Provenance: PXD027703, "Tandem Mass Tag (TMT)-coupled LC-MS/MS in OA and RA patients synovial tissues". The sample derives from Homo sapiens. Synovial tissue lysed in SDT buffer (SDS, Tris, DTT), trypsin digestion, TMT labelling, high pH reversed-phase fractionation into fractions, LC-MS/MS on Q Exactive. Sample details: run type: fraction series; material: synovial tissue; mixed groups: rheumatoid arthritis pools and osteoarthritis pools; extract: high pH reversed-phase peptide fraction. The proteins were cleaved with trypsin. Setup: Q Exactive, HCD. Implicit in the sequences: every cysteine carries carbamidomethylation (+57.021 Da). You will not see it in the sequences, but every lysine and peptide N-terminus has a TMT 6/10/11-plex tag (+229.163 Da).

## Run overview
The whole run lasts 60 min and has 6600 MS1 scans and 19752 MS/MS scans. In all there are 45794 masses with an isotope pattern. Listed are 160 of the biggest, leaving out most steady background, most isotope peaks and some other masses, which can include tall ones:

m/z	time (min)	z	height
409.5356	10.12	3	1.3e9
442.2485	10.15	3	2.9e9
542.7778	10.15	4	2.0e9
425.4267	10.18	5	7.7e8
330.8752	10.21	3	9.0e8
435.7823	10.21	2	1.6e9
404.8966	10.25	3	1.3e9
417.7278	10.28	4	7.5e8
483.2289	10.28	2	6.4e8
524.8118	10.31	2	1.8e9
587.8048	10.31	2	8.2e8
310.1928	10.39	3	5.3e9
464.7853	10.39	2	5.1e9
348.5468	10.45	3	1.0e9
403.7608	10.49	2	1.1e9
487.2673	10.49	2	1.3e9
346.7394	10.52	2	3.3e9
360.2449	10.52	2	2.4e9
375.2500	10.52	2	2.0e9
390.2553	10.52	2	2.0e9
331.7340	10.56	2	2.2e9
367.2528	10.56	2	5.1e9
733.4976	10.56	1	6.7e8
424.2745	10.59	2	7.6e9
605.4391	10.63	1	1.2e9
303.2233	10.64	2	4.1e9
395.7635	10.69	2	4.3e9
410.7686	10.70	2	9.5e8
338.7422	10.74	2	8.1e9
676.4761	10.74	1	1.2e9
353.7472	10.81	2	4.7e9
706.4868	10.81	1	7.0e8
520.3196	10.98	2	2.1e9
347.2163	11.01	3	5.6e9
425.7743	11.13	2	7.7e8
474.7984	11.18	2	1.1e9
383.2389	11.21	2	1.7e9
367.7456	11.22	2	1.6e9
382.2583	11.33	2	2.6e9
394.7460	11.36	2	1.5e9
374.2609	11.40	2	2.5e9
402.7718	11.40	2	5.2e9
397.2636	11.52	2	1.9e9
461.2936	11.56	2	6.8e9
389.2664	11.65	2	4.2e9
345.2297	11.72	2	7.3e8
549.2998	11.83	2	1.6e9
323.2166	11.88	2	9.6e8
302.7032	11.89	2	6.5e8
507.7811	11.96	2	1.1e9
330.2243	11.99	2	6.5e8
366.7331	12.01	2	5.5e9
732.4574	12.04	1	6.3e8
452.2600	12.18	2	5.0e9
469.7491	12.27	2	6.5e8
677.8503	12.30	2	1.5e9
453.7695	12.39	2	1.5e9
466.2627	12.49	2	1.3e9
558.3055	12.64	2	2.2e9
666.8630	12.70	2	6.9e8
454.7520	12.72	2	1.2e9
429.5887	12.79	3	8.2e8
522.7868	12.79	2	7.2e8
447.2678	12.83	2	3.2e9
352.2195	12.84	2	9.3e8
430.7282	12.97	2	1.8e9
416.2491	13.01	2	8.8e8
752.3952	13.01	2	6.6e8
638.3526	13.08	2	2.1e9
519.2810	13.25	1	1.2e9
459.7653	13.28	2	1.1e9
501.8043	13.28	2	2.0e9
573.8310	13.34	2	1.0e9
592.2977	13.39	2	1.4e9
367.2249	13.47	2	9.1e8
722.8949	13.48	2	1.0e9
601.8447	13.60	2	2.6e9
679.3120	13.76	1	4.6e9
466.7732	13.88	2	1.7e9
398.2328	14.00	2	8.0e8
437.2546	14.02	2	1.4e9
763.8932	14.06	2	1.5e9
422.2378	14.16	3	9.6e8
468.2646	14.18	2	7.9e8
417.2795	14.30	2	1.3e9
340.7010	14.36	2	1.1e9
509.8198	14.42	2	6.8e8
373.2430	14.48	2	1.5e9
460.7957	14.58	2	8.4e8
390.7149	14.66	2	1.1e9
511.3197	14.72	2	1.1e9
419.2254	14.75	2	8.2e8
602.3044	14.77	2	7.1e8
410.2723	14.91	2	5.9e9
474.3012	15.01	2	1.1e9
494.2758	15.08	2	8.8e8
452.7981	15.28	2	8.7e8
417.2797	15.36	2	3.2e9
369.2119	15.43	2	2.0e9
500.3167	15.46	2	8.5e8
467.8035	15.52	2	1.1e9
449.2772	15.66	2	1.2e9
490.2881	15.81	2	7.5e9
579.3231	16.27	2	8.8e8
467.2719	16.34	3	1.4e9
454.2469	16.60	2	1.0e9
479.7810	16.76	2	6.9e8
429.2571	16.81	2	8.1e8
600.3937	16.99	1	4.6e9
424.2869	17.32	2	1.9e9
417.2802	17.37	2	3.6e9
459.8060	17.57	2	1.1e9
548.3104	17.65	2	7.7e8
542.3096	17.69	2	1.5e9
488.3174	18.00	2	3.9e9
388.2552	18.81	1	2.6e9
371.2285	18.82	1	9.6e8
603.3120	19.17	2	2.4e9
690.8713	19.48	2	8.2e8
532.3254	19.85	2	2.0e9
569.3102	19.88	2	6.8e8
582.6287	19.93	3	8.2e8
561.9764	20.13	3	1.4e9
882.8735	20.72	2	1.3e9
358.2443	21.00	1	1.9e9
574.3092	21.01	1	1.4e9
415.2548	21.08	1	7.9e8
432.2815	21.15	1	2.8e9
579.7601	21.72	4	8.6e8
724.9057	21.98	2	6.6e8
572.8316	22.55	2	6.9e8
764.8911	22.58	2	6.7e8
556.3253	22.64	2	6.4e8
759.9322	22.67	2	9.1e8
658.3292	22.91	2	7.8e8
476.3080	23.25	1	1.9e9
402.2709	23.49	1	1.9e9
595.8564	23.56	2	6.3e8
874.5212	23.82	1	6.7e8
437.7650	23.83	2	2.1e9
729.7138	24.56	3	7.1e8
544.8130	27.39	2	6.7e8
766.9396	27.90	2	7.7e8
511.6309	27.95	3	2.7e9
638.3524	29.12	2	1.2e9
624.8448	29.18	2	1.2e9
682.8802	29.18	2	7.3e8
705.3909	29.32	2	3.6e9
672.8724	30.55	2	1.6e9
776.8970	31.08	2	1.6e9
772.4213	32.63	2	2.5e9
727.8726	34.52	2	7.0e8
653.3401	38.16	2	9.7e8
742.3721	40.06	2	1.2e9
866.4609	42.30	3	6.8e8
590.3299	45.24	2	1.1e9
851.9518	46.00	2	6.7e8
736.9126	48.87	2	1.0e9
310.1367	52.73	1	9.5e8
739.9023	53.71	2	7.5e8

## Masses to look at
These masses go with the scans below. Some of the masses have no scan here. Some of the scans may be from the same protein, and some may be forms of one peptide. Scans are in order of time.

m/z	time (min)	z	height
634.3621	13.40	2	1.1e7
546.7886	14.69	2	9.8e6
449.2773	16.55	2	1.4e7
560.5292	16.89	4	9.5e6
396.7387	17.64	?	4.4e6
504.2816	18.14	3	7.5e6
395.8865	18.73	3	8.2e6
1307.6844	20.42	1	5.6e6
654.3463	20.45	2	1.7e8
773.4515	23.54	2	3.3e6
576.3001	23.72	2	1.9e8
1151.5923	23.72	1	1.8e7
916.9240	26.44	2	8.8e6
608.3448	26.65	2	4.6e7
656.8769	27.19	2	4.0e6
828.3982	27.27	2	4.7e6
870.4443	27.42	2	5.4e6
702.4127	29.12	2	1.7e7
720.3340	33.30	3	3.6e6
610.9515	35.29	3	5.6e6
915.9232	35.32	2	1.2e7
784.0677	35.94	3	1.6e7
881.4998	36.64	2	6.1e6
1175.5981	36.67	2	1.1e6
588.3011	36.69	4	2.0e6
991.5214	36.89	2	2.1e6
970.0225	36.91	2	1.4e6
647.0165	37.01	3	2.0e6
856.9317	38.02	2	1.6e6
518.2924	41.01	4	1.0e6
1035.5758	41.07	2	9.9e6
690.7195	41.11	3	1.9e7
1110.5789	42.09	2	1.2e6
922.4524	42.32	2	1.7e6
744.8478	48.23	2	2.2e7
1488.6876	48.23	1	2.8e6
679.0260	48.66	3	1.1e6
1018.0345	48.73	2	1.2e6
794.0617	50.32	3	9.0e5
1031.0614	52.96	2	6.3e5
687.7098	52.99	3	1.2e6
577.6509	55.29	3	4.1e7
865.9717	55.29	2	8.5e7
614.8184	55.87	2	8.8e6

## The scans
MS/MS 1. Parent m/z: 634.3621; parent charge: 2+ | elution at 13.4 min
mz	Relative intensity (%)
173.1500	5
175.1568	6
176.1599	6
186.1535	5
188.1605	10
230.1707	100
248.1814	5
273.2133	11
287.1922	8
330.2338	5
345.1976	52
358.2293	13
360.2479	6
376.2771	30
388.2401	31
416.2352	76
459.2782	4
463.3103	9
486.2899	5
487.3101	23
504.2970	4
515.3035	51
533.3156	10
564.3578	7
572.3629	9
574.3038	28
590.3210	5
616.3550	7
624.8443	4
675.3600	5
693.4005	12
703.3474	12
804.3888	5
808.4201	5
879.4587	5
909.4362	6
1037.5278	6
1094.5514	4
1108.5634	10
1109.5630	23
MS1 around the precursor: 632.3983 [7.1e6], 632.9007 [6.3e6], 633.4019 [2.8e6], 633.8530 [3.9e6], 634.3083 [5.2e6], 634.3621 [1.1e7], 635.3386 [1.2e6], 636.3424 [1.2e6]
ID: no confident match

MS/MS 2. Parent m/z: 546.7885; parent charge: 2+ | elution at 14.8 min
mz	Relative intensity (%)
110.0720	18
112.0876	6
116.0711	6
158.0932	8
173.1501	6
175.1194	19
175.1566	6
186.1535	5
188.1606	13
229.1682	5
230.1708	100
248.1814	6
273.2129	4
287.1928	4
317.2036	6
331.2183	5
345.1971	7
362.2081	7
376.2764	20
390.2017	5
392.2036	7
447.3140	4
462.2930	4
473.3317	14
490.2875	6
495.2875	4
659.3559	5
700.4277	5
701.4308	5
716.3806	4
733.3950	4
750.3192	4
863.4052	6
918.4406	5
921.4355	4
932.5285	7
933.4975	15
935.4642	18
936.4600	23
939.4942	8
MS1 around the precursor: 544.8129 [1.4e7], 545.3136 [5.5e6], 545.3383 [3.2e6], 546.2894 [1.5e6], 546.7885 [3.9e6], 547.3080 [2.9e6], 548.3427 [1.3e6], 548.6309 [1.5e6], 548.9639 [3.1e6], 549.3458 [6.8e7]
ID: LQAECSR (fairly high)
Peaks accounted for: 112.0876 [R-NH3 immonium], 158.0932 [y1-NH3+], 175.1194 [y1+], 230.1708 [tag ion], 750.3192 [y6+], 918.4406 [b6+]

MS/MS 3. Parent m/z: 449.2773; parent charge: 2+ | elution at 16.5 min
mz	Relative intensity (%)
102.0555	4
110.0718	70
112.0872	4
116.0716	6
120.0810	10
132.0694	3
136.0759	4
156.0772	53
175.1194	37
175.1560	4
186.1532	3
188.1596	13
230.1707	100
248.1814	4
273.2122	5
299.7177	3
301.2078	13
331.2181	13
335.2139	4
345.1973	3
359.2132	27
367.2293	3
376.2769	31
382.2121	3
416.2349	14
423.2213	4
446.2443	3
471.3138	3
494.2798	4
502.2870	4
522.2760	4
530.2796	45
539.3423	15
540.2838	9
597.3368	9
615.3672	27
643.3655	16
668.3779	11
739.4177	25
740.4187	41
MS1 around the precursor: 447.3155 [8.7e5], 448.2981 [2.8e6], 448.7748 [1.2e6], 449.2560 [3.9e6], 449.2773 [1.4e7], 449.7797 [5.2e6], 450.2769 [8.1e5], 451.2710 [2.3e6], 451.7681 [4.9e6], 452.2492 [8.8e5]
ID: unassigned

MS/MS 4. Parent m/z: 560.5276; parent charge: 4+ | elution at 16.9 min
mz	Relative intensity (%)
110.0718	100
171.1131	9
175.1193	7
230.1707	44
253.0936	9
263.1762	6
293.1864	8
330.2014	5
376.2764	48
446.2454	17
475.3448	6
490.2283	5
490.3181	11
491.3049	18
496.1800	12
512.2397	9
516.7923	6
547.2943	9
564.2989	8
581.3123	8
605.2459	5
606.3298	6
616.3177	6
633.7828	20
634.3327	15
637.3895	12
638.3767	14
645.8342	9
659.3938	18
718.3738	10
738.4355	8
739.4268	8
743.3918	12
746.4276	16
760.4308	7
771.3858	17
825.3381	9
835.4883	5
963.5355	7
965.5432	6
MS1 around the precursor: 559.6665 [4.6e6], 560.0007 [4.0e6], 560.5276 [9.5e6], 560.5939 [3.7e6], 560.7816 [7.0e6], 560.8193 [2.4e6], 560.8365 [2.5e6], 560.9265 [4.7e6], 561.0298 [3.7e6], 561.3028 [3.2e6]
ID: TDTSHHDQDHPTFNK with an M+1 precursor (medium); TDTSHHDQDHPTFN(deam)K (very low)
The extra dalton could be deamidation or an isotope peak.
Peaks accounted for (top candidate): 110.0718 [H immonium], 230.1707 [tag ion], 253.0936 [int HD], 376.2764 [y1+], 446.2454 [b2+], 490.3181 [y2+], 496.1800 [int HDQD], 512.2397 [b7++], 547.2943 [b3+], 606.3298 [a4+], 616.3177 [b4-H2O+], 633.7828 [b9++], 634.3327 [b4+], 637.3895 [y3+], 738.4355 [y4+], 743.3918 [a5+], 771.3858 [b5+], 835.4883 [y5+]

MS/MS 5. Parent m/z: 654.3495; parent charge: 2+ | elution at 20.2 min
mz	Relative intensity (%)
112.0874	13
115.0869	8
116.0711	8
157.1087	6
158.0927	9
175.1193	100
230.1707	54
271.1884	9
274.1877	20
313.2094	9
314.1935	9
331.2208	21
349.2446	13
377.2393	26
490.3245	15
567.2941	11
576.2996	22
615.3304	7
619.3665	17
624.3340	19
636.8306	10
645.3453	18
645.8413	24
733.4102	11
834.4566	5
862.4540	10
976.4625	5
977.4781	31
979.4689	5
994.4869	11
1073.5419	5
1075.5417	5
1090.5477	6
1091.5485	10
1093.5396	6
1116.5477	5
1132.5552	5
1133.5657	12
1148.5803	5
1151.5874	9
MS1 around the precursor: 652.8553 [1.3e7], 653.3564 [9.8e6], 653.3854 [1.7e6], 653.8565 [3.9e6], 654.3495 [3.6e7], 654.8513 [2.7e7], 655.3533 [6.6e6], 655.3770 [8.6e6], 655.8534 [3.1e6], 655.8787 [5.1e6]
ID: FLENEDRR (high)
Peaks accounted for: 112.0874 [R-NH3 immonium], 157.1087 [y1-H2O+], 158.0927 [y1-NH3+], 175.1193 [y1+], 230.1707 [tag ion], 313.2094 [y2-H2O+], 314.1935 [y2-NH3+], 331.2208 [y2+], 349.2446 [a1+], 377.2393 [b1+], 490.3245 [b2+], 567.2941 [b7++], 619.3665 [b3+], 645.3453 [precursor-H2O++], 645.8413 [precursor-NH3++], 733.4102 [b4+], 834.4566 [a5+], 862.4540 [b5+], 977.4781 [b6+], 1116.5477 [b7-NH3+]

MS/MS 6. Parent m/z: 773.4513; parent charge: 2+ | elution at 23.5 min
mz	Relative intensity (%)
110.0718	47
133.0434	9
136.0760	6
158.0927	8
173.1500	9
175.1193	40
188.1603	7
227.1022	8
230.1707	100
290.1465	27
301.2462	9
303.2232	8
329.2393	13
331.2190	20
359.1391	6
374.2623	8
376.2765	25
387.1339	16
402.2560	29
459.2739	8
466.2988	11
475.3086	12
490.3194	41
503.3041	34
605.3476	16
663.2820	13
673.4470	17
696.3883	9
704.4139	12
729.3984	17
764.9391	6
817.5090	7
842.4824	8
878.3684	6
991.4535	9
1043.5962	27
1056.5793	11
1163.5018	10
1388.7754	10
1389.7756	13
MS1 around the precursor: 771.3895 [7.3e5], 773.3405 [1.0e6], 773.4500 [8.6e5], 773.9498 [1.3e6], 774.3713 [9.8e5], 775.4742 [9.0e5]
ID: TATPEIVDNK (high)
Peaks accounted for: 227.1022 [int PE], 230.1707 [tag ion], 303.2232 [a1+], 331.2190 [b1+], 374.2623 [a2+], 376.2765 [y1+], 402.2560 [b2+], 475.3086 [a3+], 490.3194 [y2+], 503.3041 [b3+], 605.3476 [y3+], 704.4139 [y4+], 729.3984 [b5+], 764.9391 [precursor-NH3++], 842.4824 [b6+], 1043.5962 [y7+], 1056.5793 [b8+]
Looks chimeric with: VHTECCHGDLLECADDR, 3+, precursor 772.67. Ions: 175.1193 [y1+], 290.1465 [y2+], 466.2988 [b2+], 696.3883 [b4+], 878.3684 [y7+], 991.4535 [y8+], 1163.5018 [y10+]

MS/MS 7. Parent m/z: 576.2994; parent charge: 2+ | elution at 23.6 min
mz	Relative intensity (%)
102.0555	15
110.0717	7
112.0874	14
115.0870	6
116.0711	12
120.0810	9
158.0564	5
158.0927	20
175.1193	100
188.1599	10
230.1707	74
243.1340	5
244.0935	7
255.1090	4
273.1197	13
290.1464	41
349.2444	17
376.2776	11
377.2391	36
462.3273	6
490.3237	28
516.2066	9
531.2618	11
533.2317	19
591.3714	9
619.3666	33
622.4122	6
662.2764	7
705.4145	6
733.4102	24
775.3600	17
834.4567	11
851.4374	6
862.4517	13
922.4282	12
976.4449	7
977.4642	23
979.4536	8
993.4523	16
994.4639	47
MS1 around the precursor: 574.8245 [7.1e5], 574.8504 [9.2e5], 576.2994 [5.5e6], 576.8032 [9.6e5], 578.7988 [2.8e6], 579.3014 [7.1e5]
Against scan 5, the neutral mass is about 156.10 Da lighter. Recurring here: scan 5's b1+, b2+, b3+, b4+, b5+ and y1+.
ID: FLENEDR (high)
Peaks accounted for: 102.0555 [E immonium], 112.0874 [R-NH3 immonium], 120.0810 [F immonium], 158.0927 [y1-NH3+], 175.1193 [y1+], 230.1707 [tag ion], 243.1340 [int LE], 244.0935 [int EN], 273.1197 [y2-NH3+], 290.1464 [y2+], 349.2444 [a1+], 377.2391 [b1+], 462.3273 [a2+], 490.3237 [b2+], 516.2066 [y4-NH3+], 533.2317 [y4+], 591.3714 [a3+], 619.3666 [b3+], 662.2764 [y5+], 705.4145 [a4+], 733.4102 [b4+], 775.3600 [y6+], 834.4567 [a5+], 862.4517 [b5+]

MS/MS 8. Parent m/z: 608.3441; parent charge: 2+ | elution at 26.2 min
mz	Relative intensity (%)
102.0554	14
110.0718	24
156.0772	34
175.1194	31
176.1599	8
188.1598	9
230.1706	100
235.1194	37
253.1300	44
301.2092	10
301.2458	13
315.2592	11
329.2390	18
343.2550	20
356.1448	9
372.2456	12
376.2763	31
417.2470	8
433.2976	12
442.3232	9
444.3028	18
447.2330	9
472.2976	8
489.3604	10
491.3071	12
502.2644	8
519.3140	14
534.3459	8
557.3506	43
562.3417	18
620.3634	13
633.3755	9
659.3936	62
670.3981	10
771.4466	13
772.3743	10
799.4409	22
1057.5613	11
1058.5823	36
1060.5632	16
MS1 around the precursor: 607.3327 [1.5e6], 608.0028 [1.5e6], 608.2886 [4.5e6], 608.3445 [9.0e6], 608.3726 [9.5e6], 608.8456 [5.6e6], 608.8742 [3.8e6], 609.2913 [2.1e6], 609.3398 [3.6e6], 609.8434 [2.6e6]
ID: LTPEEIER (fairly high)
Peaks accounted for: 102.0554 [E immonium], 175.1194 [y1+], 230.1706 [tag ion], 315.2592 [a1+], 343.2550 [b1+], 417.2470 [y3+], 444.3028 [b2+], 670.3981 [b4+], 771.4466 [a5+], 799.4409 [b5+]

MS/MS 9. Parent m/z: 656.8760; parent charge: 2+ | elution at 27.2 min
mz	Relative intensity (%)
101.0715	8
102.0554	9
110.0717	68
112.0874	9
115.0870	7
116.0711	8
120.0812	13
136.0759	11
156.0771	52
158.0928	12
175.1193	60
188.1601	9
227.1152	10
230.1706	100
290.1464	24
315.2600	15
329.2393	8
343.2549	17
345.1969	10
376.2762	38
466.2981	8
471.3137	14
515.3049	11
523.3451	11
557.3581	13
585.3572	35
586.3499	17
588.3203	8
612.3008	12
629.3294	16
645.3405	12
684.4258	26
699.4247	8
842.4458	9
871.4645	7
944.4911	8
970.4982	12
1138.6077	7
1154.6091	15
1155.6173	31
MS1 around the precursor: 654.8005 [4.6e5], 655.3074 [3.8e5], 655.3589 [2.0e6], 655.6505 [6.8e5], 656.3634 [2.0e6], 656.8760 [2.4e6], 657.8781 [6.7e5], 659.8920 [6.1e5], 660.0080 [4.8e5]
ID: IQNVPLEDR (high)
Peaks accounted for: 101.0715 [Q immonium], 102.0554 [E immonium], 112.0874 [R-NH3 immonium], 158.0928 [y1-NH3+], 175.1193 [y1+], 230.1706 [tag ion], 290.1464 [y2+], 315.2600 [a1+], 343.2549 [b1+], 471.3137 [b2+], 557.3581 [a3+], 585.3572 [b3+], 612.3008 [y5-NH3+], 629.3294 [y5+], 684.4258 [b4+], 842.4458 [y7+], 970.4982 [y8+]

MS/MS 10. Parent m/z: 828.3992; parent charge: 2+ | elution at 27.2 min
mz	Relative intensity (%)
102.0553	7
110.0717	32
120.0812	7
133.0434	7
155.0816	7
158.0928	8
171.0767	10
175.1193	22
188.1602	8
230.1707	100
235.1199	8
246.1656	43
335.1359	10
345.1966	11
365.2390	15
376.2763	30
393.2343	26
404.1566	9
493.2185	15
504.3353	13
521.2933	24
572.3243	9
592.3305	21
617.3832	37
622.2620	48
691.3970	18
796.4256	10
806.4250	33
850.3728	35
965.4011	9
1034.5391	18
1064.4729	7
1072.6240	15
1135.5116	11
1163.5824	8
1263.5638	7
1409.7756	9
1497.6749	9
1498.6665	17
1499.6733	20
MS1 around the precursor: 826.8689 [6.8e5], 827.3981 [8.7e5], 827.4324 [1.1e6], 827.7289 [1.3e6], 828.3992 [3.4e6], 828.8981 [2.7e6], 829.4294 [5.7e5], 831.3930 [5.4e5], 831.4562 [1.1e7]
ID: YQAVDLDECASR (high)
Peaks accounted for: 102.0553 [E immonium], 133.0434 [C(cam) immonium], 158.0928 [y1-NH3+], 175.1193 [y1+], 230.1707 [tag ion], 365.2390 [a1+], 393.2343 [b1+], 493.2185 [y4+], 521.2933 [b2+], 592.3305 [b3+], 622.2620 [y5+], 691.3970 [b4+], 806.4250 [b5+], 850.3728 [y7+], 965.4011 [y8+], 1034.5391 [b7+], 1064.4729 [y9+], 1135.5116 [y10+], 1163.5824 [b8+], 1263.5638 [y11+]

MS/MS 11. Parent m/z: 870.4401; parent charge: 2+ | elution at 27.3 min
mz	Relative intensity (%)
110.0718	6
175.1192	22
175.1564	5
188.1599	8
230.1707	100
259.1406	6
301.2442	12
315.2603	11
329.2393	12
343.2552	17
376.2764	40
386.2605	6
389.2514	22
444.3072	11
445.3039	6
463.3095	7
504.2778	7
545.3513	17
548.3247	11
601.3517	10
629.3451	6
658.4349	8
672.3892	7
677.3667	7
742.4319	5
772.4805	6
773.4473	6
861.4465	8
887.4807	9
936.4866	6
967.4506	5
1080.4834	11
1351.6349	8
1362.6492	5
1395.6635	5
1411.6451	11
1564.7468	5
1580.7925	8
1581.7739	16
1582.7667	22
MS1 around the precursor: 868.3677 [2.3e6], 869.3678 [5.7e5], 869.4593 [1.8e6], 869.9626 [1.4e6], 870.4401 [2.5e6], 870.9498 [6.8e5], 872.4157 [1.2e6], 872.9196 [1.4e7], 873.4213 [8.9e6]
ID: VGSQATNYGEDLTR (high)
Peaks accounted for: 175.1192 [y1+], 230.1707 [tag ion], 259.1406 [y2-NH3+], 301.2442 [a1+], 329.2393 [b1+], 386.2605 [b2+], 389.2514 [y3+], 504.2778 [y4+], 601.3517 [b4+], 672.3892 [b5+], 887.4807 [b7+], 967.4506 [y8+], 1351.6349 [b11+], 1411.6451 [y13+]

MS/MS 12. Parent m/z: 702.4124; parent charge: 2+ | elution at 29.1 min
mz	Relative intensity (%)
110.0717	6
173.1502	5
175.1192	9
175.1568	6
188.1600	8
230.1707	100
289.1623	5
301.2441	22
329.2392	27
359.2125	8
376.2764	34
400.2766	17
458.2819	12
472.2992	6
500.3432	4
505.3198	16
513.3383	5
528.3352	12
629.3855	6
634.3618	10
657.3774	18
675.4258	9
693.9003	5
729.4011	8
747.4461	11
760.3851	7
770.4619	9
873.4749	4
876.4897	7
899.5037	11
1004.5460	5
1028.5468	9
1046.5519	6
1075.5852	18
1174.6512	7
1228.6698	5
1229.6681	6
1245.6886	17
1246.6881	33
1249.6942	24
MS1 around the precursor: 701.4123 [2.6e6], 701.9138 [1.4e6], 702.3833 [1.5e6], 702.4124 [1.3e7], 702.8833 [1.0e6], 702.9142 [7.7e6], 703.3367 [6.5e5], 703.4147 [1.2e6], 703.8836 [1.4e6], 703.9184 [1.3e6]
ID: VAQELEEK (high)
Peaks accounted for: 230.1707 [tag ion], 301.2441 [a1+], 329.2392 [b1+], 376.2764 [y1+], 400.2766 [b2+], 500.3432 [a3+], 505.3198 [y2+], 528.3352 [b3+], 629.3855 [a4+], 634.3618 [y3+], 657.3774 [b4+], 693.9003 [precursor-NH3++], 747.4461 [y4+], 770.4619 [b5+], 876.4897 [y5+], 899.5037 [b6+], 1004.5460 [y6+], 1028.5468 [b7+], 1075.5852 [y7+]

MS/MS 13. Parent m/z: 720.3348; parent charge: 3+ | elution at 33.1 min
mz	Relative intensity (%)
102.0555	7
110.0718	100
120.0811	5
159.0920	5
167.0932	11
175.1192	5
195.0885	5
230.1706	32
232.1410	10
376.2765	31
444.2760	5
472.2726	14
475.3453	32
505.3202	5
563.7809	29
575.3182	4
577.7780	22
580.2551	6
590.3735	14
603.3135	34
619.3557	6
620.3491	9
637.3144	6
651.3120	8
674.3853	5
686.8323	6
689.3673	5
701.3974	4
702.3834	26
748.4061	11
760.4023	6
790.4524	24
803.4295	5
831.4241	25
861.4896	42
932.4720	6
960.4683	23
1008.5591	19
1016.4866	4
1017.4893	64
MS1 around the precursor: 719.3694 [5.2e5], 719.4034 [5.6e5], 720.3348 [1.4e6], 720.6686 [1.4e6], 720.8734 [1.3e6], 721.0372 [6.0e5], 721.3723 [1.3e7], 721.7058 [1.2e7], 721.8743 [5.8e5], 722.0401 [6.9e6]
ID: DSVSAAWDTYDTDRDGR (fairly high)
Peaks accounted for: 159.0920 [W immonium], 175.1192 [y1+], 230.1706 [tag ion], 232.1410 [y2+], 689.3673 [b5+], 760.4023 [b6+]

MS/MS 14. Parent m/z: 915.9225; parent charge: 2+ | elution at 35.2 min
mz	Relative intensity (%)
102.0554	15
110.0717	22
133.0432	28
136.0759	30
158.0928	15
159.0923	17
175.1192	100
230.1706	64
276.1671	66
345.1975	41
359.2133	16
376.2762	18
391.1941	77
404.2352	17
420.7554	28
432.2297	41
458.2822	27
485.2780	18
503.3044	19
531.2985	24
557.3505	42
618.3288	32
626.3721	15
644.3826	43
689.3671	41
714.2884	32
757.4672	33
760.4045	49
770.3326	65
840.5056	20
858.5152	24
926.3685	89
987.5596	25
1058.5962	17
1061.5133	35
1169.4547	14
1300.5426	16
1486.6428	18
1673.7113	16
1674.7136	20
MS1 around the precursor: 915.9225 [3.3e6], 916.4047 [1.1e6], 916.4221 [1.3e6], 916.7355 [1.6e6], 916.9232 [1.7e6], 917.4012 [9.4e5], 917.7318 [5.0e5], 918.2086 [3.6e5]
Against scan 13, this peptide measures about 328.15 Da lighter. The peaks in common include that scan's b5+, b6+ and y1+.
ID: DSVSAAWDTYDTDR (high)
Peaks accounted for: 136.0759 [Y immonium], 158.0928 [y1-NH3+], 159.0923 [W immonium], 175.1192 [y1+], 230.1706 [tag ion], 345.1975 [b1+], 391.1941 [y3+], 404.2352 [a2+], 432.2297 [b2+], 503.3044 [a3+], 531.2985 [b3+], 618.3288 [b4+], 689.3671 [b5+], 760.4045 [b6+], 770.3326 [y6+], 1061.5133 [b8+], 1300.5426 [y11+], 1486.6428 [y13+]
Looks chimeric with: EVVSLTEACCAEGADPDCYDTR, 3+, precursor 916.40. Ions: 276.1671 [y2+], 458.2822 [b2+], 557.3505 [b3+], 644.3826 [b4+], 714.2884 [y5+], 757.4672 [b5+], 858.5152 [b6+], 926.3685 [y7+], 987.5596 [b7+], 1058.5962 [b8+], 1169.4547 [y10+]

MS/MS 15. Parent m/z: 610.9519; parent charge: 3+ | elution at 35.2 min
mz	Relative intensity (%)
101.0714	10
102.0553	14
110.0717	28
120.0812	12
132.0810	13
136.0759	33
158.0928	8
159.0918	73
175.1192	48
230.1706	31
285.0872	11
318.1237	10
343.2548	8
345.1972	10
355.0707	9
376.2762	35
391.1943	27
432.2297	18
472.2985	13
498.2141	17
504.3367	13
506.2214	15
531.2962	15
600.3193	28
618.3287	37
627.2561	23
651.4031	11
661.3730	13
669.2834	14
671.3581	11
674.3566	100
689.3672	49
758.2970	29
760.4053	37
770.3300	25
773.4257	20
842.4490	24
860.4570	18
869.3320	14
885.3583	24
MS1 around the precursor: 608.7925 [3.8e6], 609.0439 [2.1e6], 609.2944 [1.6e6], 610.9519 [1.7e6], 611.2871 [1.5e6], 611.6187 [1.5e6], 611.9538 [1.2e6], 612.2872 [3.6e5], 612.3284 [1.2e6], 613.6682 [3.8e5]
Same neutral mass as scan 14, in a different charge state and at about the same time. Recurring here: that scan's b2+, b3+, b4+, b5+, b6+, y1+, y3+ and y6+.
ID: DSVSAAWDTYDTDR (high)
Peaks accounted for: 136.0759 [Y immonium], 158.0928 [y1-NH3+], 159.0918 [W immonium], 175.1192 [y1+], 230.1706 [tag ion], 345.1972 [b1+], 391.1943 [y3+], 432.2297 [b2+], 506.2214 [y4+], 531.2962 [b3+], 600.3193 [b4-H2O+], 618.3287 [b4+], 661.3730 [a5+], 669.2834 [y5+], 671.3581 [b5-H2O+], 689.3672 [b5+], 760.4053 [b6+], 770.3300 [y6+], 885.3583 [y7+]

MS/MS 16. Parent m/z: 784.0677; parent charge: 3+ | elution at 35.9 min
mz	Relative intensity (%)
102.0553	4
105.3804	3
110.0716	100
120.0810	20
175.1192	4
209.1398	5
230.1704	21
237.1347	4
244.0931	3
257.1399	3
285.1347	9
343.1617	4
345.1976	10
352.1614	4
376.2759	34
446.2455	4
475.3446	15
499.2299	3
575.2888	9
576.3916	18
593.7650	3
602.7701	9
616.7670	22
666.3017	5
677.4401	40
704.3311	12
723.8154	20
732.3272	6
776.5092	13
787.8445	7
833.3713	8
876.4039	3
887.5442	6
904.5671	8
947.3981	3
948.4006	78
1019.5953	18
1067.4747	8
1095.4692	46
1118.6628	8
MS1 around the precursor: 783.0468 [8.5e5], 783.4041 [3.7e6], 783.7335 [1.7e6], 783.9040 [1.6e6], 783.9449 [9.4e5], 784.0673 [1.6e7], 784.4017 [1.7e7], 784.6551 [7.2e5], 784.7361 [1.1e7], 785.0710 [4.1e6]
ID: DTEEEDFHVDQVTTVK (high)
Peaks accounted for: 102.0553 [E immonium], 110.0716 [H immonium], 120.0810 [F immonium], 209.1398 [int HV-CO], 230.1704 [tag ion], 237.1347 [int HV], 244.0931 [int DQ], 257.1399 [int FH-CO], 285.1347 [int FH], 343.1617 [int VDQ], 345.1976 [b1+], 352.1614 [int HVD], 376.2759 [y1+], 446.2455 [b2+], 475.3446 [y2+], 499.2299 [int DFHV], 575.2888 [b3+], 576.3916 [y3+], 616.7670 [b8++], 666.3017 [b9++], 677.4401 [y4+], 704.3311 [b4+], 723.8154 [b10++], 776.5092 [y5+], 787.8445 [b11++], 833.3713 [b5+], 887.5442 [y6-NH3+], 904.5671 [y6+], 948.4006 [b6+], 1019.5953 [y7+], 1067.4747 [a7+], 1095.4692 [b7+], 1118.6628 [y8+]

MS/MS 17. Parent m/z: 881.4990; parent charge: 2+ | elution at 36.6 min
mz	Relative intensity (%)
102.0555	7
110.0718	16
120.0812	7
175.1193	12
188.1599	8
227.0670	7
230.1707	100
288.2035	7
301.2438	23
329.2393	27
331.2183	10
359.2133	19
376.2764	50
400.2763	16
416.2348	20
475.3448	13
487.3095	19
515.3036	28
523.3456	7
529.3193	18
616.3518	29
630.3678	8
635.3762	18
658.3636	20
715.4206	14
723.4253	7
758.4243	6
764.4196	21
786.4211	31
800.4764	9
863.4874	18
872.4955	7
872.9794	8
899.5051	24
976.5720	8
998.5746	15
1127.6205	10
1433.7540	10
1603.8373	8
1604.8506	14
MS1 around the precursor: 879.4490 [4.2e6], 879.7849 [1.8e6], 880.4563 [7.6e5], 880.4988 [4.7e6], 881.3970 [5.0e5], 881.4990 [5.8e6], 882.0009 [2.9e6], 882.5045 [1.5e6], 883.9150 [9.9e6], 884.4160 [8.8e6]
ID: VAEEQLVECVK (high)
Peaks accounted for: 102.0555 [E immonium], 230.1707 [tag ion], 301.2438 [a1+], 329.2393 [b1+], 376.2764 [y1+], 400.2763 [b2+], 475.3448 [y2+], 529.3193 [b3+], 630.3678 [a4+], 635.3762 [y3+], 658.3636 [b4+], 758.4243 [a5+], 764.4196 [y4+], 786.4211 [b5+], 863.4874 [y5+], 872.4955 [precursor-H2O++], 872.9794 [precursor-NH3++], 899.5051 [b6+], 976.5720 [y6+], 998.5746 [b7+], 1127.6205 [b8+], 1433.7540 [y10+]

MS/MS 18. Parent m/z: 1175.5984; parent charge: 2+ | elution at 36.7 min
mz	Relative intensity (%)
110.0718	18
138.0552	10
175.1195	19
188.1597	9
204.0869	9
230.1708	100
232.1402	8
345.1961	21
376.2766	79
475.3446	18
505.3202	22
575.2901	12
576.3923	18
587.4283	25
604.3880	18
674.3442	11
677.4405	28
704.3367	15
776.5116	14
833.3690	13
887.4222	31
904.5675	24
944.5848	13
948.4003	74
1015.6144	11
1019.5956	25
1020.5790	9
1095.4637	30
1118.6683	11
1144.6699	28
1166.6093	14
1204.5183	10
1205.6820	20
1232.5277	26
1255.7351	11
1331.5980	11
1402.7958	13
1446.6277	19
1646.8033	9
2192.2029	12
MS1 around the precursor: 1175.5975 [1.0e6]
The same neutral mass as scan 16, at another charge. The peaks in common include that scan's y1+, y2+, y3+, y4+, y5+, y6+, y7+ and y8+.
ID: DTEEEDFHVDQVTTVK (high)
Peaks accounted for: 110.0718 [H immonium], 230.1708 [tag ion], 345.1961 [b1+], 376.2766 [y1+], 475.3446 [y2+], 575.2901 [b3+], 576.3923 [y3+], 677.4405 [y4+], 704.3367 [b4+], 776.5116 [y5+], 833.3690 [b5+], 904.5675 [y6+], 948.4003 [b6+], 1019.5956 [y7+], 1095.4637 [b7+], 1118.6683 [y8+], 1232.5277 [b8+], 1255.7351 [y9+], 1331.5980 [b9+], 1402.7958 [y10+], 1446.6277 [b10+]
Looks chimeric with: KVEEAEPEEFVVEK, 2+, precursor 1175.17. Ions: 505.3202 [y2+], 604.3880 [y3+], 944.5848 [b4+], 1015.6144 [b5+], 1144.6699 [b6+]

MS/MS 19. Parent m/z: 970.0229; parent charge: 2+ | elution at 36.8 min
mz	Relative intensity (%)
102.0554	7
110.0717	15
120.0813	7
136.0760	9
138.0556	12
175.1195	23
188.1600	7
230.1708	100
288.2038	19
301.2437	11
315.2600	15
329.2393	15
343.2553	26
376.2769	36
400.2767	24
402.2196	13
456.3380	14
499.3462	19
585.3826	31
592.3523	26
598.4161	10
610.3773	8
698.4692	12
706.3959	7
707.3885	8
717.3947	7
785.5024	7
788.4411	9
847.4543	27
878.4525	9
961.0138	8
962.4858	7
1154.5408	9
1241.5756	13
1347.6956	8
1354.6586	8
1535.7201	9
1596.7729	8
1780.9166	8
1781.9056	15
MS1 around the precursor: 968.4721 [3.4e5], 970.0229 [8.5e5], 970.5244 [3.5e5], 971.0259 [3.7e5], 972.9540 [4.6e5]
ID: ILELSGSSSEDSEK (high)
Peaks accounted for: 102.0554 [E immonium], 230.1708 [tag ion], 315.2600 [a1+], 343.2553 [b1+], 376.2769 [y1+], 456.3380 [b2+], 585.3826 [b3+], 592.3523 [y3+], 698.4692 [b4+], 785.5024 [b5+], 961.0138 [precursor-H2O++], 1154.5408 [y9+], 1241.5756 [y10+], 1347.6956 [b11+], 1354.6586 [y11+], 1596.7729 [y13+]

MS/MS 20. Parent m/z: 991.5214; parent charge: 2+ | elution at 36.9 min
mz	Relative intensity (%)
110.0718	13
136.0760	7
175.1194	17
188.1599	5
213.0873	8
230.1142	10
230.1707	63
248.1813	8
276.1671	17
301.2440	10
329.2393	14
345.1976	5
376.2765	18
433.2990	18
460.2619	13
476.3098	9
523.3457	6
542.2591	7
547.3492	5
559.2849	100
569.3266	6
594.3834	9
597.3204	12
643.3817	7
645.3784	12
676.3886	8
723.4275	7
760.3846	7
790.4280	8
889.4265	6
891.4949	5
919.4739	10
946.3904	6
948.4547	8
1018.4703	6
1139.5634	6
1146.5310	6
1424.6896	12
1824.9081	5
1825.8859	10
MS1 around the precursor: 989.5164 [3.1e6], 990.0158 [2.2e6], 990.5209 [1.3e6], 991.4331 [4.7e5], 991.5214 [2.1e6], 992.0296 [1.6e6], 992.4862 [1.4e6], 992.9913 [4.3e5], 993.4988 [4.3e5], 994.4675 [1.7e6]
ID: TEHYEEQIEAFK (high)
Peaks accounted for: 110.0718 [H immonium], 136.0760 [Y immonium], 230.1707 [tag ion], 376.2765 [y1+], 460.2619 [b2+], 523.3457 [y2+], 569.3266 [a3+], 594.3834 [y3+], 597.3204 [b3+], 723.4275 [y4+], 760.3846 [b4+], 889.4265 [b5+], 1018.4703 [b6+], 1146.5310 [b7+]

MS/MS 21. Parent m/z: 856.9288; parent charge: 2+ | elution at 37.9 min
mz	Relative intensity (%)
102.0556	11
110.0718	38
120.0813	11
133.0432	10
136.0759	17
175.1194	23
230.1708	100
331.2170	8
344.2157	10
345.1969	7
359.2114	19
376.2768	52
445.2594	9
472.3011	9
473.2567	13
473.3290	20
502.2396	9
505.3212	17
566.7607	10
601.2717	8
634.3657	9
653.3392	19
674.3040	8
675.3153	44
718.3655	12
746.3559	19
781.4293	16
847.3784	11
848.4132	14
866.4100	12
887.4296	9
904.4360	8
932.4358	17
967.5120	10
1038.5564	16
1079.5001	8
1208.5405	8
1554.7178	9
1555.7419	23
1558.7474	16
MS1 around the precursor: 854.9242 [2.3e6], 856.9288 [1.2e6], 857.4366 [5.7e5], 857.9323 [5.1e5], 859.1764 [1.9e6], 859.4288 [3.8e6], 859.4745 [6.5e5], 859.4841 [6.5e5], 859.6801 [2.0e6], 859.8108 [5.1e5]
ID: NESDAWFEEK (high)
Peaks accounted for: 102.0556 [E immonium], 120.0813 [F immonium], 230.1708 [tag ion], 344.2157 [b1+], 376.2768 [y1+], 445.2594 [a2+], 473.2567 [b2+], 505.3212 [y2+], 634.3657 [y3+], 675.3153 [b4+], 746.3559 [b5+], 781.4293 [y4+], 848.4132 [precursor-NH3++], 904.4360 [a6+], 932.4358 [b6+], 967.5120 [y5+], 1038.5564 [y6+], 1079.5001 [b7+], 1208.5405 [b8+]

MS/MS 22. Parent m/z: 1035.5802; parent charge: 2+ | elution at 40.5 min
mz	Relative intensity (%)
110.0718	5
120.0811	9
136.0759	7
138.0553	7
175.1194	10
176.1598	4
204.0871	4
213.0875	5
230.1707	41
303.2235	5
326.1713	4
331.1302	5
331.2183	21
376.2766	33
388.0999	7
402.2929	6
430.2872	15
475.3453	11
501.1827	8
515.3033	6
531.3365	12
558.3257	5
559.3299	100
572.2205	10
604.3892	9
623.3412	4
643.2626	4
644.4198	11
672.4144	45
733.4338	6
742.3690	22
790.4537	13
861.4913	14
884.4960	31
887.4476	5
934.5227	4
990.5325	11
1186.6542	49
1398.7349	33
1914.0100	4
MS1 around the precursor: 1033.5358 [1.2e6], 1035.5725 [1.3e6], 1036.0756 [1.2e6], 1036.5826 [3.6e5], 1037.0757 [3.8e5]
ID: TVEIPDPVEAGEEVK (fairly high)
Peaks accounted for: 213.0875 [int PD], 230.1707 [tag ion], 303.2235 [a1+], 326.1713 [int IPD], 331.2183 [b1+], 376.2766 [y1+], 402.2929 [a2+], 430.2872 [b2+], 475.3453 [y2+], 531.3365 [a3+], 559.3299 [b3+], 604.3892 [y3+], 644.4198 [a4+], 672.4144 [b4+], 733.4338 [y4+], 790.4537 [y5+], 861.4913 [y6+], 884.4960 [b6+], 990.5325 [y7+], 1186.6542 [y9+], 1398.7349 [y11+]

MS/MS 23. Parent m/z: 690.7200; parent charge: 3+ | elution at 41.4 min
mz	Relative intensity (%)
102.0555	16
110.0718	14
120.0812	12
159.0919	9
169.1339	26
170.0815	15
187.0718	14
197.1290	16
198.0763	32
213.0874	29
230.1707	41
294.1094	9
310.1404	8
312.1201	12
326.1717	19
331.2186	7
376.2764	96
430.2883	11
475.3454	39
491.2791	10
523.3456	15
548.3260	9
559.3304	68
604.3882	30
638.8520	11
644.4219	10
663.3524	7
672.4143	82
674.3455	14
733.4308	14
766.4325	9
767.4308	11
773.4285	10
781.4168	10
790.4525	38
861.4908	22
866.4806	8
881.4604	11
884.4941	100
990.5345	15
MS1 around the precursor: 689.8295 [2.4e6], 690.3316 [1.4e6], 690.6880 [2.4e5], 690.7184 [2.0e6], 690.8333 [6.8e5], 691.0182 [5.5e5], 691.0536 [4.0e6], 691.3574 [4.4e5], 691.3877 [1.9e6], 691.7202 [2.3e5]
The same neutral mass as scan 22, at another charge. Shared peaks include scan 22's b6+, y1+, y2+, y3+, y4+, y5+, y6+ and y7+.
ID: TVEIPDPVEAGEEVK (high)
Peaks accounted for: 102.0555 [E immonium], 169.1339 [int PV-CO], 187.0718 [int GE], 197.1290 [int PV], 213.0874 [int PD], 230.1707 [tag ion], 310.1404 [int PDP], 326.1717 [int IPD], 331.2186 [b1+], 376.2764 [y1+], 430.2883 [b2+], 475.3454 [y2+], 559.3304 [b3+], 604.3882 [y3+], 644.4219 [a4+], 672.4143 [b4+], 733.4308 [y4+], 773.4285 [y5-NH3+], 790.4525 [y5+], 861.4908 [y6+], 866.4806 [b6-H2O+], 884.4941 [b6+], 990.5345 [y7+]

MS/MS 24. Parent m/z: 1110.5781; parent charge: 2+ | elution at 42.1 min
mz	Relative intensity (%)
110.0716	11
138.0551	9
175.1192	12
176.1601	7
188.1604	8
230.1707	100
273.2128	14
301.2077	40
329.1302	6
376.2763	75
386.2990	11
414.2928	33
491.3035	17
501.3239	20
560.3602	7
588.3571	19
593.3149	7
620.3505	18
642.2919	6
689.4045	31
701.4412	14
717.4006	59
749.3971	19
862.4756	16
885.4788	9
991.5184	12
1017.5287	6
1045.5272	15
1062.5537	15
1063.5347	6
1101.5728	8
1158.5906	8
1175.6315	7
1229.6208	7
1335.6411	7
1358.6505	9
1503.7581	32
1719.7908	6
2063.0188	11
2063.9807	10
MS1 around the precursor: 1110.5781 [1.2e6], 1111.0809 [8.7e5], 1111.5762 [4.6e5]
ID: ALSSEPACLAEIEEDK (high)
Peaks accounted for: 230.1707 [tag ion], 273.2128 [a1+], 301.2077 [b1+], 329.1302 [int PAC], 376.2763 [y1+], 386.2990 [a2+], 414.2928 [b2+], 491.3035 [y2+], 501.3239 [b3+], 560.3602 [a4+], 588.3571 [b4+], 620.3505 [y3+], 642.2919 [int PACLAE], 689.4045 [a5+], 717.4006 [b5+], 749.3971 [y4+], 862.4756 [y5+], 885.4788 [b7+], 991.5184 [y6+], 1017.5287 [a8+], 1045.5272 [b8+], 1062.5537 [y7+], 1101.5728 [precursor-H2O++], 1158.5906 [b9+], 1175.6315 [y8+], 1503.7581 [y11+]

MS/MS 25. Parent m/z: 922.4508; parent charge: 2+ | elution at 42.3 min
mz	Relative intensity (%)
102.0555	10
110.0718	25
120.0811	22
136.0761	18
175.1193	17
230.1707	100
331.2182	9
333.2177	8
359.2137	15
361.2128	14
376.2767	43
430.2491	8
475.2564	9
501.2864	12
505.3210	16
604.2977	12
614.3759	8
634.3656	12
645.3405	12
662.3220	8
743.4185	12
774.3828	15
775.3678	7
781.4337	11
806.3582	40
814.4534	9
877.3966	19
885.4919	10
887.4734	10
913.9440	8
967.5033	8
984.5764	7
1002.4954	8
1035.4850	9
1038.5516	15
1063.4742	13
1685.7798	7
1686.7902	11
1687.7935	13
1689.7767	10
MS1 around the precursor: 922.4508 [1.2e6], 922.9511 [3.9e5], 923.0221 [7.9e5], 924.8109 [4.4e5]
Compared with scan 21, the neutral mass is about 131.04 Da heavier. Recurring here: scan 21's y1+, y2+, y3+, y4+ and y6+. Moved by the same mass: that scan's b1+ to 475.2564 (b2+ here), b2+ to 604.2977 (b3+ here), b4+ to 806.3582 (b5+ here), b5+ to 877.3966 (b6+ here), b6+ to 1063.4742 (b7+ here).
ID: MNESDAWFEEK (high)
Peaks accounted for: 102.0555 [E immonium], 120.0811 [F immonium], 230.1707 [tag ion], 333.2177 [a1+], 361.2128 [b1+], 376.2767 [y1+], 475.2564 [b2+], 505.3210 [y2+], 604.2977 [b3+], 634.3656 [y3+], 781.4337 [y4+], 806.3582 [b5+], 877.3966 [b6+], 913.9440 [precursor-NH3++], 1035.4850 [a7+], 1038.5516 [y6+], 1063.4742 [b7+]

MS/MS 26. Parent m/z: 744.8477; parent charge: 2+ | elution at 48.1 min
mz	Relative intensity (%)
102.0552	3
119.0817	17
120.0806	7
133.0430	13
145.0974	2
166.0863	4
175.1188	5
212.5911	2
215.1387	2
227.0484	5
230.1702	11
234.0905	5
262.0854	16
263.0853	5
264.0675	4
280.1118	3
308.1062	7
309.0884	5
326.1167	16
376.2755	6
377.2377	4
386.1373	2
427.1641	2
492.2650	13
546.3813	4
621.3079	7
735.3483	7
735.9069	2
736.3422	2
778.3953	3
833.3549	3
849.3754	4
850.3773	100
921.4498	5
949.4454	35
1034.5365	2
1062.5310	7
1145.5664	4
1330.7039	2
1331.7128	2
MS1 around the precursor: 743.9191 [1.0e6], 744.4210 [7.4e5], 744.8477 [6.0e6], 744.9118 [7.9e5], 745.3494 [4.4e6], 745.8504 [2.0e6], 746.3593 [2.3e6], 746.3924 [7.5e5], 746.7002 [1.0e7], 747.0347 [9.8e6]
ID: FDENDVITCF (high)
Peaks accounted for: 102.0552 [E immonium], 120.0806 [F immonium], 133.0430 [C(cam) immonium], 166.0863 [y1+], 215.1387 [int IT], 230.1702 [tag ion], 234.0905 [int TC-CO], 262.0854 [int TC], 308.1062 [y2-H2O+], 326.1167 [y2+], 377.2377 [b1+], 427.1641 [y3+], 492.2650 [b2+], 621.3079 [b3+], 735.3483 [b4+], 833.3549 [b5-NH3+], 850.3773 [b5+], 921.4498 [a6+], 949.4454 [b6+], 1034.5365 [a7+], 1062.5310 [b7+], 1145.5664 [b8-H2O+]

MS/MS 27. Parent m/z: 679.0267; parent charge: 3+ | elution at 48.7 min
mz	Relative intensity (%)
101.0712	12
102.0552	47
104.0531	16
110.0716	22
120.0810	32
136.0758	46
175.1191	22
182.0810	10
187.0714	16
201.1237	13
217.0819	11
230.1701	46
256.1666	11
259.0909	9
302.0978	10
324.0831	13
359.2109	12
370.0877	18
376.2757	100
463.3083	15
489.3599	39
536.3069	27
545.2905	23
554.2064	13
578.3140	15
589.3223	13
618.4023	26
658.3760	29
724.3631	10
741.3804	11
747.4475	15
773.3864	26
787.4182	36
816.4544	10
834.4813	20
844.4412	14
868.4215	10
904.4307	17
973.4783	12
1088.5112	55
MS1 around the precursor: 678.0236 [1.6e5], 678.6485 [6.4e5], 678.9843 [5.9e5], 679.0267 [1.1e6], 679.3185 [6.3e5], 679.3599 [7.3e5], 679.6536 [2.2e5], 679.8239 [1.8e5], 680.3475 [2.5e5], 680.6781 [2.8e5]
ID: EWLEGEDLSEELK (high)
Peaks accounted for: 102.0552 [E immonium], 187.0714 [int EG], 201.1237 [int LS], 217.0819 [int SE], 230.1701 [tag ion], 259.0909 [int EE], 302.0978 [int GED], 359.2109 [b1+], 376.2757 [y1+], 489.3599 [y2+], 545.2905 [b2+], 618.4023 [y3+], 658.3760 [b3+], 747.4475 [y4+], 787.4182 [b4+], 834.4813 [y5+], 844.4412 [b5+], 973.4783 [b6+], 1088.5112 [b7+]

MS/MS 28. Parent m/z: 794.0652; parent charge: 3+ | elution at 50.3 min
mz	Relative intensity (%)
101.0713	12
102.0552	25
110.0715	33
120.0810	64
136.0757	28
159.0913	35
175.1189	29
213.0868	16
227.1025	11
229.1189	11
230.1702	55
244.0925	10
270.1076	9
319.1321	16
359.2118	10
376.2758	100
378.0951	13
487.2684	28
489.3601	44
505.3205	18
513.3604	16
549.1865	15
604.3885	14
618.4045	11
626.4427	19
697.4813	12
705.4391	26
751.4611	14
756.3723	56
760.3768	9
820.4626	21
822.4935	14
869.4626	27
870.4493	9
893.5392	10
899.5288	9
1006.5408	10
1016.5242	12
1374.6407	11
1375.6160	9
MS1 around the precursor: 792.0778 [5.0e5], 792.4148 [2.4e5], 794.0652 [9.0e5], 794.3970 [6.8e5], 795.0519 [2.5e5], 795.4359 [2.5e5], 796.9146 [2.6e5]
ID: EQPGDLFNEDWDSELK (high)
Peaks accounted for: 101.0713 [Q immonium], 102.0552 [E immonium], 120.0810 [F immonium], 159.0913 [W immonium], 229.1189 [int DL], 230.1702 [tag ion], 244.0925 [int NE], 270.1076 [int PGD], 359.2118 [b1+], 376.2758 [y1+], 487.2684 [b2+], 489.3601 [y2+], 618.4045 [y3+], 705.4391 [y4+], 756.3723 [b5+], 820.4626 [y5+], 869.4626 [b6+], 1006.5408 [y6+], 1016.5242 [b7+], 1374.6407 [b10+]

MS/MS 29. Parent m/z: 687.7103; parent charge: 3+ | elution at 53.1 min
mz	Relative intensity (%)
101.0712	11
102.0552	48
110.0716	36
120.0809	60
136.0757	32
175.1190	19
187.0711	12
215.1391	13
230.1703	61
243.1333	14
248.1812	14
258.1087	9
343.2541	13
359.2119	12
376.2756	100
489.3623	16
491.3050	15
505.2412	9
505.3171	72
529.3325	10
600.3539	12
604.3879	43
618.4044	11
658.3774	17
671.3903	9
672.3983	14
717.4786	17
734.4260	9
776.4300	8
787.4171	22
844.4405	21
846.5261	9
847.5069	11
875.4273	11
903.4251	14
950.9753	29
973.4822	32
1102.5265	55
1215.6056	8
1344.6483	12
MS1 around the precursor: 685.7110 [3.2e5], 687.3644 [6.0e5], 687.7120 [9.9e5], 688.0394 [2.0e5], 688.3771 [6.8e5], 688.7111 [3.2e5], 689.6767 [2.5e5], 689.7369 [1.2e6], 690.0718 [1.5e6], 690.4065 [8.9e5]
ID: LWEEGEELELVEK (high)
Peaks accounted for: 102.0552 [E immonium], 187.0711 [int EG], 215.1391 [int EL-CO], 230.1703 [tag ion], 243.1333 [int EL], 343.2541 [b1+], 376.2756 [y1+], 505.3171 [y2+], 529.3325 [b2+], 604.3879 [y3+], 658.3774 [b3+], 717.4786 [y4+], 787.4171 [b4+], 844.4405 [b5+], 973.4822 [b6+], 1102.5265 [b7+], 1215.6056 [b8+], 1344.6483 [b9+]

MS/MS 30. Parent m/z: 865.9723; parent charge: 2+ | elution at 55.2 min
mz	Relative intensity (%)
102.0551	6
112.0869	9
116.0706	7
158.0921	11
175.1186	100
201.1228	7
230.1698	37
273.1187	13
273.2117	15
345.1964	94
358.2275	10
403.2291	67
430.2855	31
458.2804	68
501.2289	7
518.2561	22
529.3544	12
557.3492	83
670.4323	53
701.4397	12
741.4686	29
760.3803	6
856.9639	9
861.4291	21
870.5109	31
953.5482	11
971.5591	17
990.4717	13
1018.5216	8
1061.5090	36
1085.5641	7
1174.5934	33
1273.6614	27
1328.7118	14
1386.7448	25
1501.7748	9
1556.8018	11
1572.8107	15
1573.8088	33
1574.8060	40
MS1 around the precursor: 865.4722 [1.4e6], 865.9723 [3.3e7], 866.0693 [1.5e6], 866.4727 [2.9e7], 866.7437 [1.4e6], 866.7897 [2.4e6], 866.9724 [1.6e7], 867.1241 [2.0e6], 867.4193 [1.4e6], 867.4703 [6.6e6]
ID: DIVIAETLEDLDR (high)
Peaks accounted for: 102.0551 [E immonium], 112.0869 [R-NH3 immonium], 158.0921 [y1-NH3+], 175.1186 [y1+], 230.1698 [tag ion], 273.1187 [y2-NH3+], 345.1964 [b1+], 403.2291 [y3+], 430.2855 [a2+], 458.2804 [b2+], 501.2289 [y4-NH3+], 518.2561 [y4+], 529.3544 [a3+], 557.3492 [b3+], 670.4323 [b4+], 741.4686 [b5+], 760.3803 [y6+], 856.9639 [precursor-H2O++], 861.4291 [y7+], 870.5109 [b6+], 953.5482 [b7-H2O+], 971.5591 [b7+], 990.4717 [y8+], 1061.5090 [y9+], 1174.5934 [y10+], 1273.6614 [y11+], 1328.7118 [b10+], 1386.7448 [y12+]

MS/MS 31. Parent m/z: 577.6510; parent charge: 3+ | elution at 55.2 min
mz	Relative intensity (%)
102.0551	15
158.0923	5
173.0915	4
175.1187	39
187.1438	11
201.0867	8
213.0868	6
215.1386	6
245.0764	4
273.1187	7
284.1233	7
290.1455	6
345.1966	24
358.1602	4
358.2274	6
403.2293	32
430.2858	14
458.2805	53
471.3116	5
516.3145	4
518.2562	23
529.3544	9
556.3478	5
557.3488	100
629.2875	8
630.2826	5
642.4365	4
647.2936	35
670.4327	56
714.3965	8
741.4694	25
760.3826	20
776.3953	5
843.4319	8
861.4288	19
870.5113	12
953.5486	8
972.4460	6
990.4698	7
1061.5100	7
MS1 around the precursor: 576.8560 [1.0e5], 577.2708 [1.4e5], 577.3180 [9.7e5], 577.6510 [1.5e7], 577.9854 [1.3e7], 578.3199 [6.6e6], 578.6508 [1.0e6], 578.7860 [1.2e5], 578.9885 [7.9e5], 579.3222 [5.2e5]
The same neutral mass as scan 30, at another charge and at about the same time. Recurring here: scan 30's b6+, y1+, y3+, y4+, y6+, y7+, y8+ and y9+.
ID: DIVIAETLEDLDR (high)
Peaks accounted for: 102.0551 [E immonium], 158.0923 [y1-NH3+], 173.0915 [int AE-CO], 175.1187 [y1+], 187.1438 [int TL-CO], 201.0867 [int AE], 215.1386 [int TL], 245.0764 [int ED], 273.1187 [y2-NH3+], 290.1455 [y2+], 345.1966 [b1+], 358.1602 [int LED], 403.2293 [y3+], 430.2858 [a2+], 458.2805 [b2+], 518.2562 [y4+], 529.3544 [a3+], 557.3488 [b3+], 629.2875 [y5-H2O+], 642.4365 [a4+], 647.2936 [y5+], 670.4327 [b4+], 741.4694 [b5+], 760.3826 [y6+], 861.4288 [y7+], 870.5113 [b6+], 953.5486 [b7-H2O+], 990.4698 [y8+], 1061.5100 [y9+]

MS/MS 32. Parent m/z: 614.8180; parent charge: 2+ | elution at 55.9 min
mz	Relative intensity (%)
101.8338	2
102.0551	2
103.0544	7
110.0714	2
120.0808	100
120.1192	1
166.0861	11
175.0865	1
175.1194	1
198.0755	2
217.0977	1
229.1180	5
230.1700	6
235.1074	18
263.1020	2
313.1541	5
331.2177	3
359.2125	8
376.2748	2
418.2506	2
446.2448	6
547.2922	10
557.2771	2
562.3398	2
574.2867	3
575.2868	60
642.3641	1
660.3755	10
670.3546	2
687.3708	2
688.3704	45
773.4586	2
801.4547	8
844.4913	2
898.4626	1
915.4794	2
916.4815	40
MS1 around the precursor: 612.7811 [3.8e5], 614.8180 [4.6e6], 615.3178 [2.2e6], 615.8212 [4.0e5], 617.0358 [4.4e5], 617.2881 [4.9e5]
ID: ESEIIDFF (high)
Peaks accounted for: 102.0551 [E immonium], 120.0808 [F immonium], 166.0861 [y1+], 229.1180 [int ID], 230.1700 [tag ion], 235.1074 [int DF-CO], 263.1020 [int DF], 313.1541 [y2+], 331.2177 [a1+], 359.2125 [b1+], 418.2506 [a2+], 446.2448 [b2+], 547.2922 [a3+], 557.2771 [b3-H2O+], 575.2868 [b3+], 660.3755 [a4+], 670.3546 [b4-H2O+], 688.3704 [b4+], 773.4586 [a5+], 801.4547 [b5+], 898.4626 [b6-H2O+], 916.4815 [b6+]

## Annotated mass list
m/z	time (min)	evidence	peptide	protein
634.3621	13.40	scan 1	unassigned	-
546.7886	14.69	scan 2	LQAECSR	PLVAP
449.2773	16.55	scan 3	unassigned	-
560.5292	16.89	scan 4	TDTSHHDQDHPTFNK with an M+1 precursor (uncertain)	SERPINA1
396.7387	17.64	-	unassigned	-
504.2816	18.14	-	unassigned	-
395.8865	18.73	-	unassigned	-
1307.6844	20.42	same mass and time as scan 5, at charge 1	FLENEDRR	SERPINA1
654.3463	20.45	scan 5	FLENEDRR	SERPINA1
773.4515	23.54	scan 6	TATPEIVDNK	FLNB
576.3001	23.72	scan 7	FLENEDR	SERPINA1
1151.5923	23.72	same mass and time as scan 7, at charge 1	FLENEDR	SERPINA1
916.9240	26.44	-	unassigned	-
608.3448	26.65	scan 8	LTPEEIER	HSPA5 (or a close relative)
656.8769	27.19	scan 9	IQNVPLEDR	HNRNPU
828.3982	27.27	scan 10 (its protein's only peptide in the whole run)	YQAVDLDECASR	C1R (rests on one peptide)
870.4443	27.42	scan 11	VGSQATNYGEDLTR	RCN3
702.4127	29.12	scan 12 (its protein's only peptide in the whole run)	VAQELEEK	APOL1 (rests on one peptide)
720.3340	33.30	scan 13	DSVSAAWDTYDTDRDGR	RCN3
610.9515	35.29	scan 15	DSVSAAWDTYDTDR	RCN3
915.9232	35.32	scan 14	DSVSAAWDTYDTDR	RCN3
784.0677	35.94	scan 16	DTEEEDFHVDQVTTVK	SERPINA1
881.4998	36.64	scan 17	VAEEQLVECVK	PLVAP
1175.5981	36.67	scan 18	DTEEEDFHVDQVTTVK	SERPINA1
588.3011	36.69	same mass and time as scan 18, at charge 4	DTEEEDFHVDQVTTVK	SERPINA1
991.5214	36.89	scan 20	TEHYEEQIEAFK	C9
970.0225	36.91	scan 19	ILELSGSSSEDSEK	PRKDC
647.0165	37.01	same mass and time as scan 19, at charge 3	ILELSGSSSEDSEK	PRKDC
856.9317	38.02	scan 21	NESDAWFEEK	SNX2
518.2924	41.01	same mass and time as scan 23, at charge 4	TVEIPDPVEAGEEVK	TGM2
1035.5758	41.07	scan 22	TVEIPDPVEAGEEVK	TGM2
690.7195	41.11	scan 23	TVEIPDPVEAGEEVK	TGM2
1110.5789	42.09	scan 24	ALSSEPACLAEIEEDK	PRKDC
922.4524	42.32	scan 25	MNESDAWFEEK	SNX2
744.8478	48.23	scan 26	FDENDVITCF	HNRNPU
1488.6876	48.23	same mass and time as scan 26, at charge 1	FDENDVITCF	HNRNPU
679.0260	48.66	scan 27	EWLEGEDLSEELK	CKAP5
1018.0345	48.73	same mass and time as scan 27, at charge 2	EWLEGEDLSEELK	CKAP5
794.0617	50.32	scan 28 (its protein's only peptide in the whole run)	EQPGDLFNEDWDSELK	COPRS (rests on one peptide)
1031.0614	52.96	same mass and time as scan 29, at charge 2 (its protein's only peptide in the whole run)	LWEEGEELELVEK	PLAUR (rests on one peptide)
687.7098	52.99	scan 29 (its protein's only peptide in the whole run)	LWEEGEELELVEK	PLAUR (rests on one peptide)
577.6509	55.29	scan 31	DIVIAETLEDLDR	RCN3
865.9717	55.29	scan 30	DIVIAETLEDLDR	RCN3
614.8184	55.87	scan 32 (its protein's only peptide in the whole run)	ESEIIDFF	RPS2 (rests on one peptide)

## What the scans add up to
- Scans 2 and 17: 2 peptides of Plasmalemma vesicle-associated protein (PLVAP, Q9BX97). These scans cover residues 192-202 and 336-342 of its 442 residues.
- Scans 4, 5, 7, 16 and 18: 4 peptides of Alpha-1-antitrypsin (SERPINA1, P01009). These scans cover residues 35-49, 226-241 and 299-306 of its 418 residues.
- Scans 9 and 26: 2 peptides of Heterogeneous nuclear ribonucleoprotein U (HNRNPU, Q00839). These scans cover residues 400-409 and 476-484 of its 825 residues.
- Scans 11, 13, 14, 15, 30 and 31: 4 peptides of Reticulocalbin-3 (RCN3, Q96D15). These scans cover residues 116-132, 202-214 and 310-323 of its 328 residues.
- Scans 19 and 24: 2 peptides of DNA-dependent protein kinase catalytic subunit (PRKDC, P78527). These scans cover residues 3340-3355 and 3359-3372 of its 4128 residues.
- Scans 21 and 25: 2 peptides of Sorting nexin-2 (SNX2, O60749). These scans cover residues 299-309 of its 519 residues.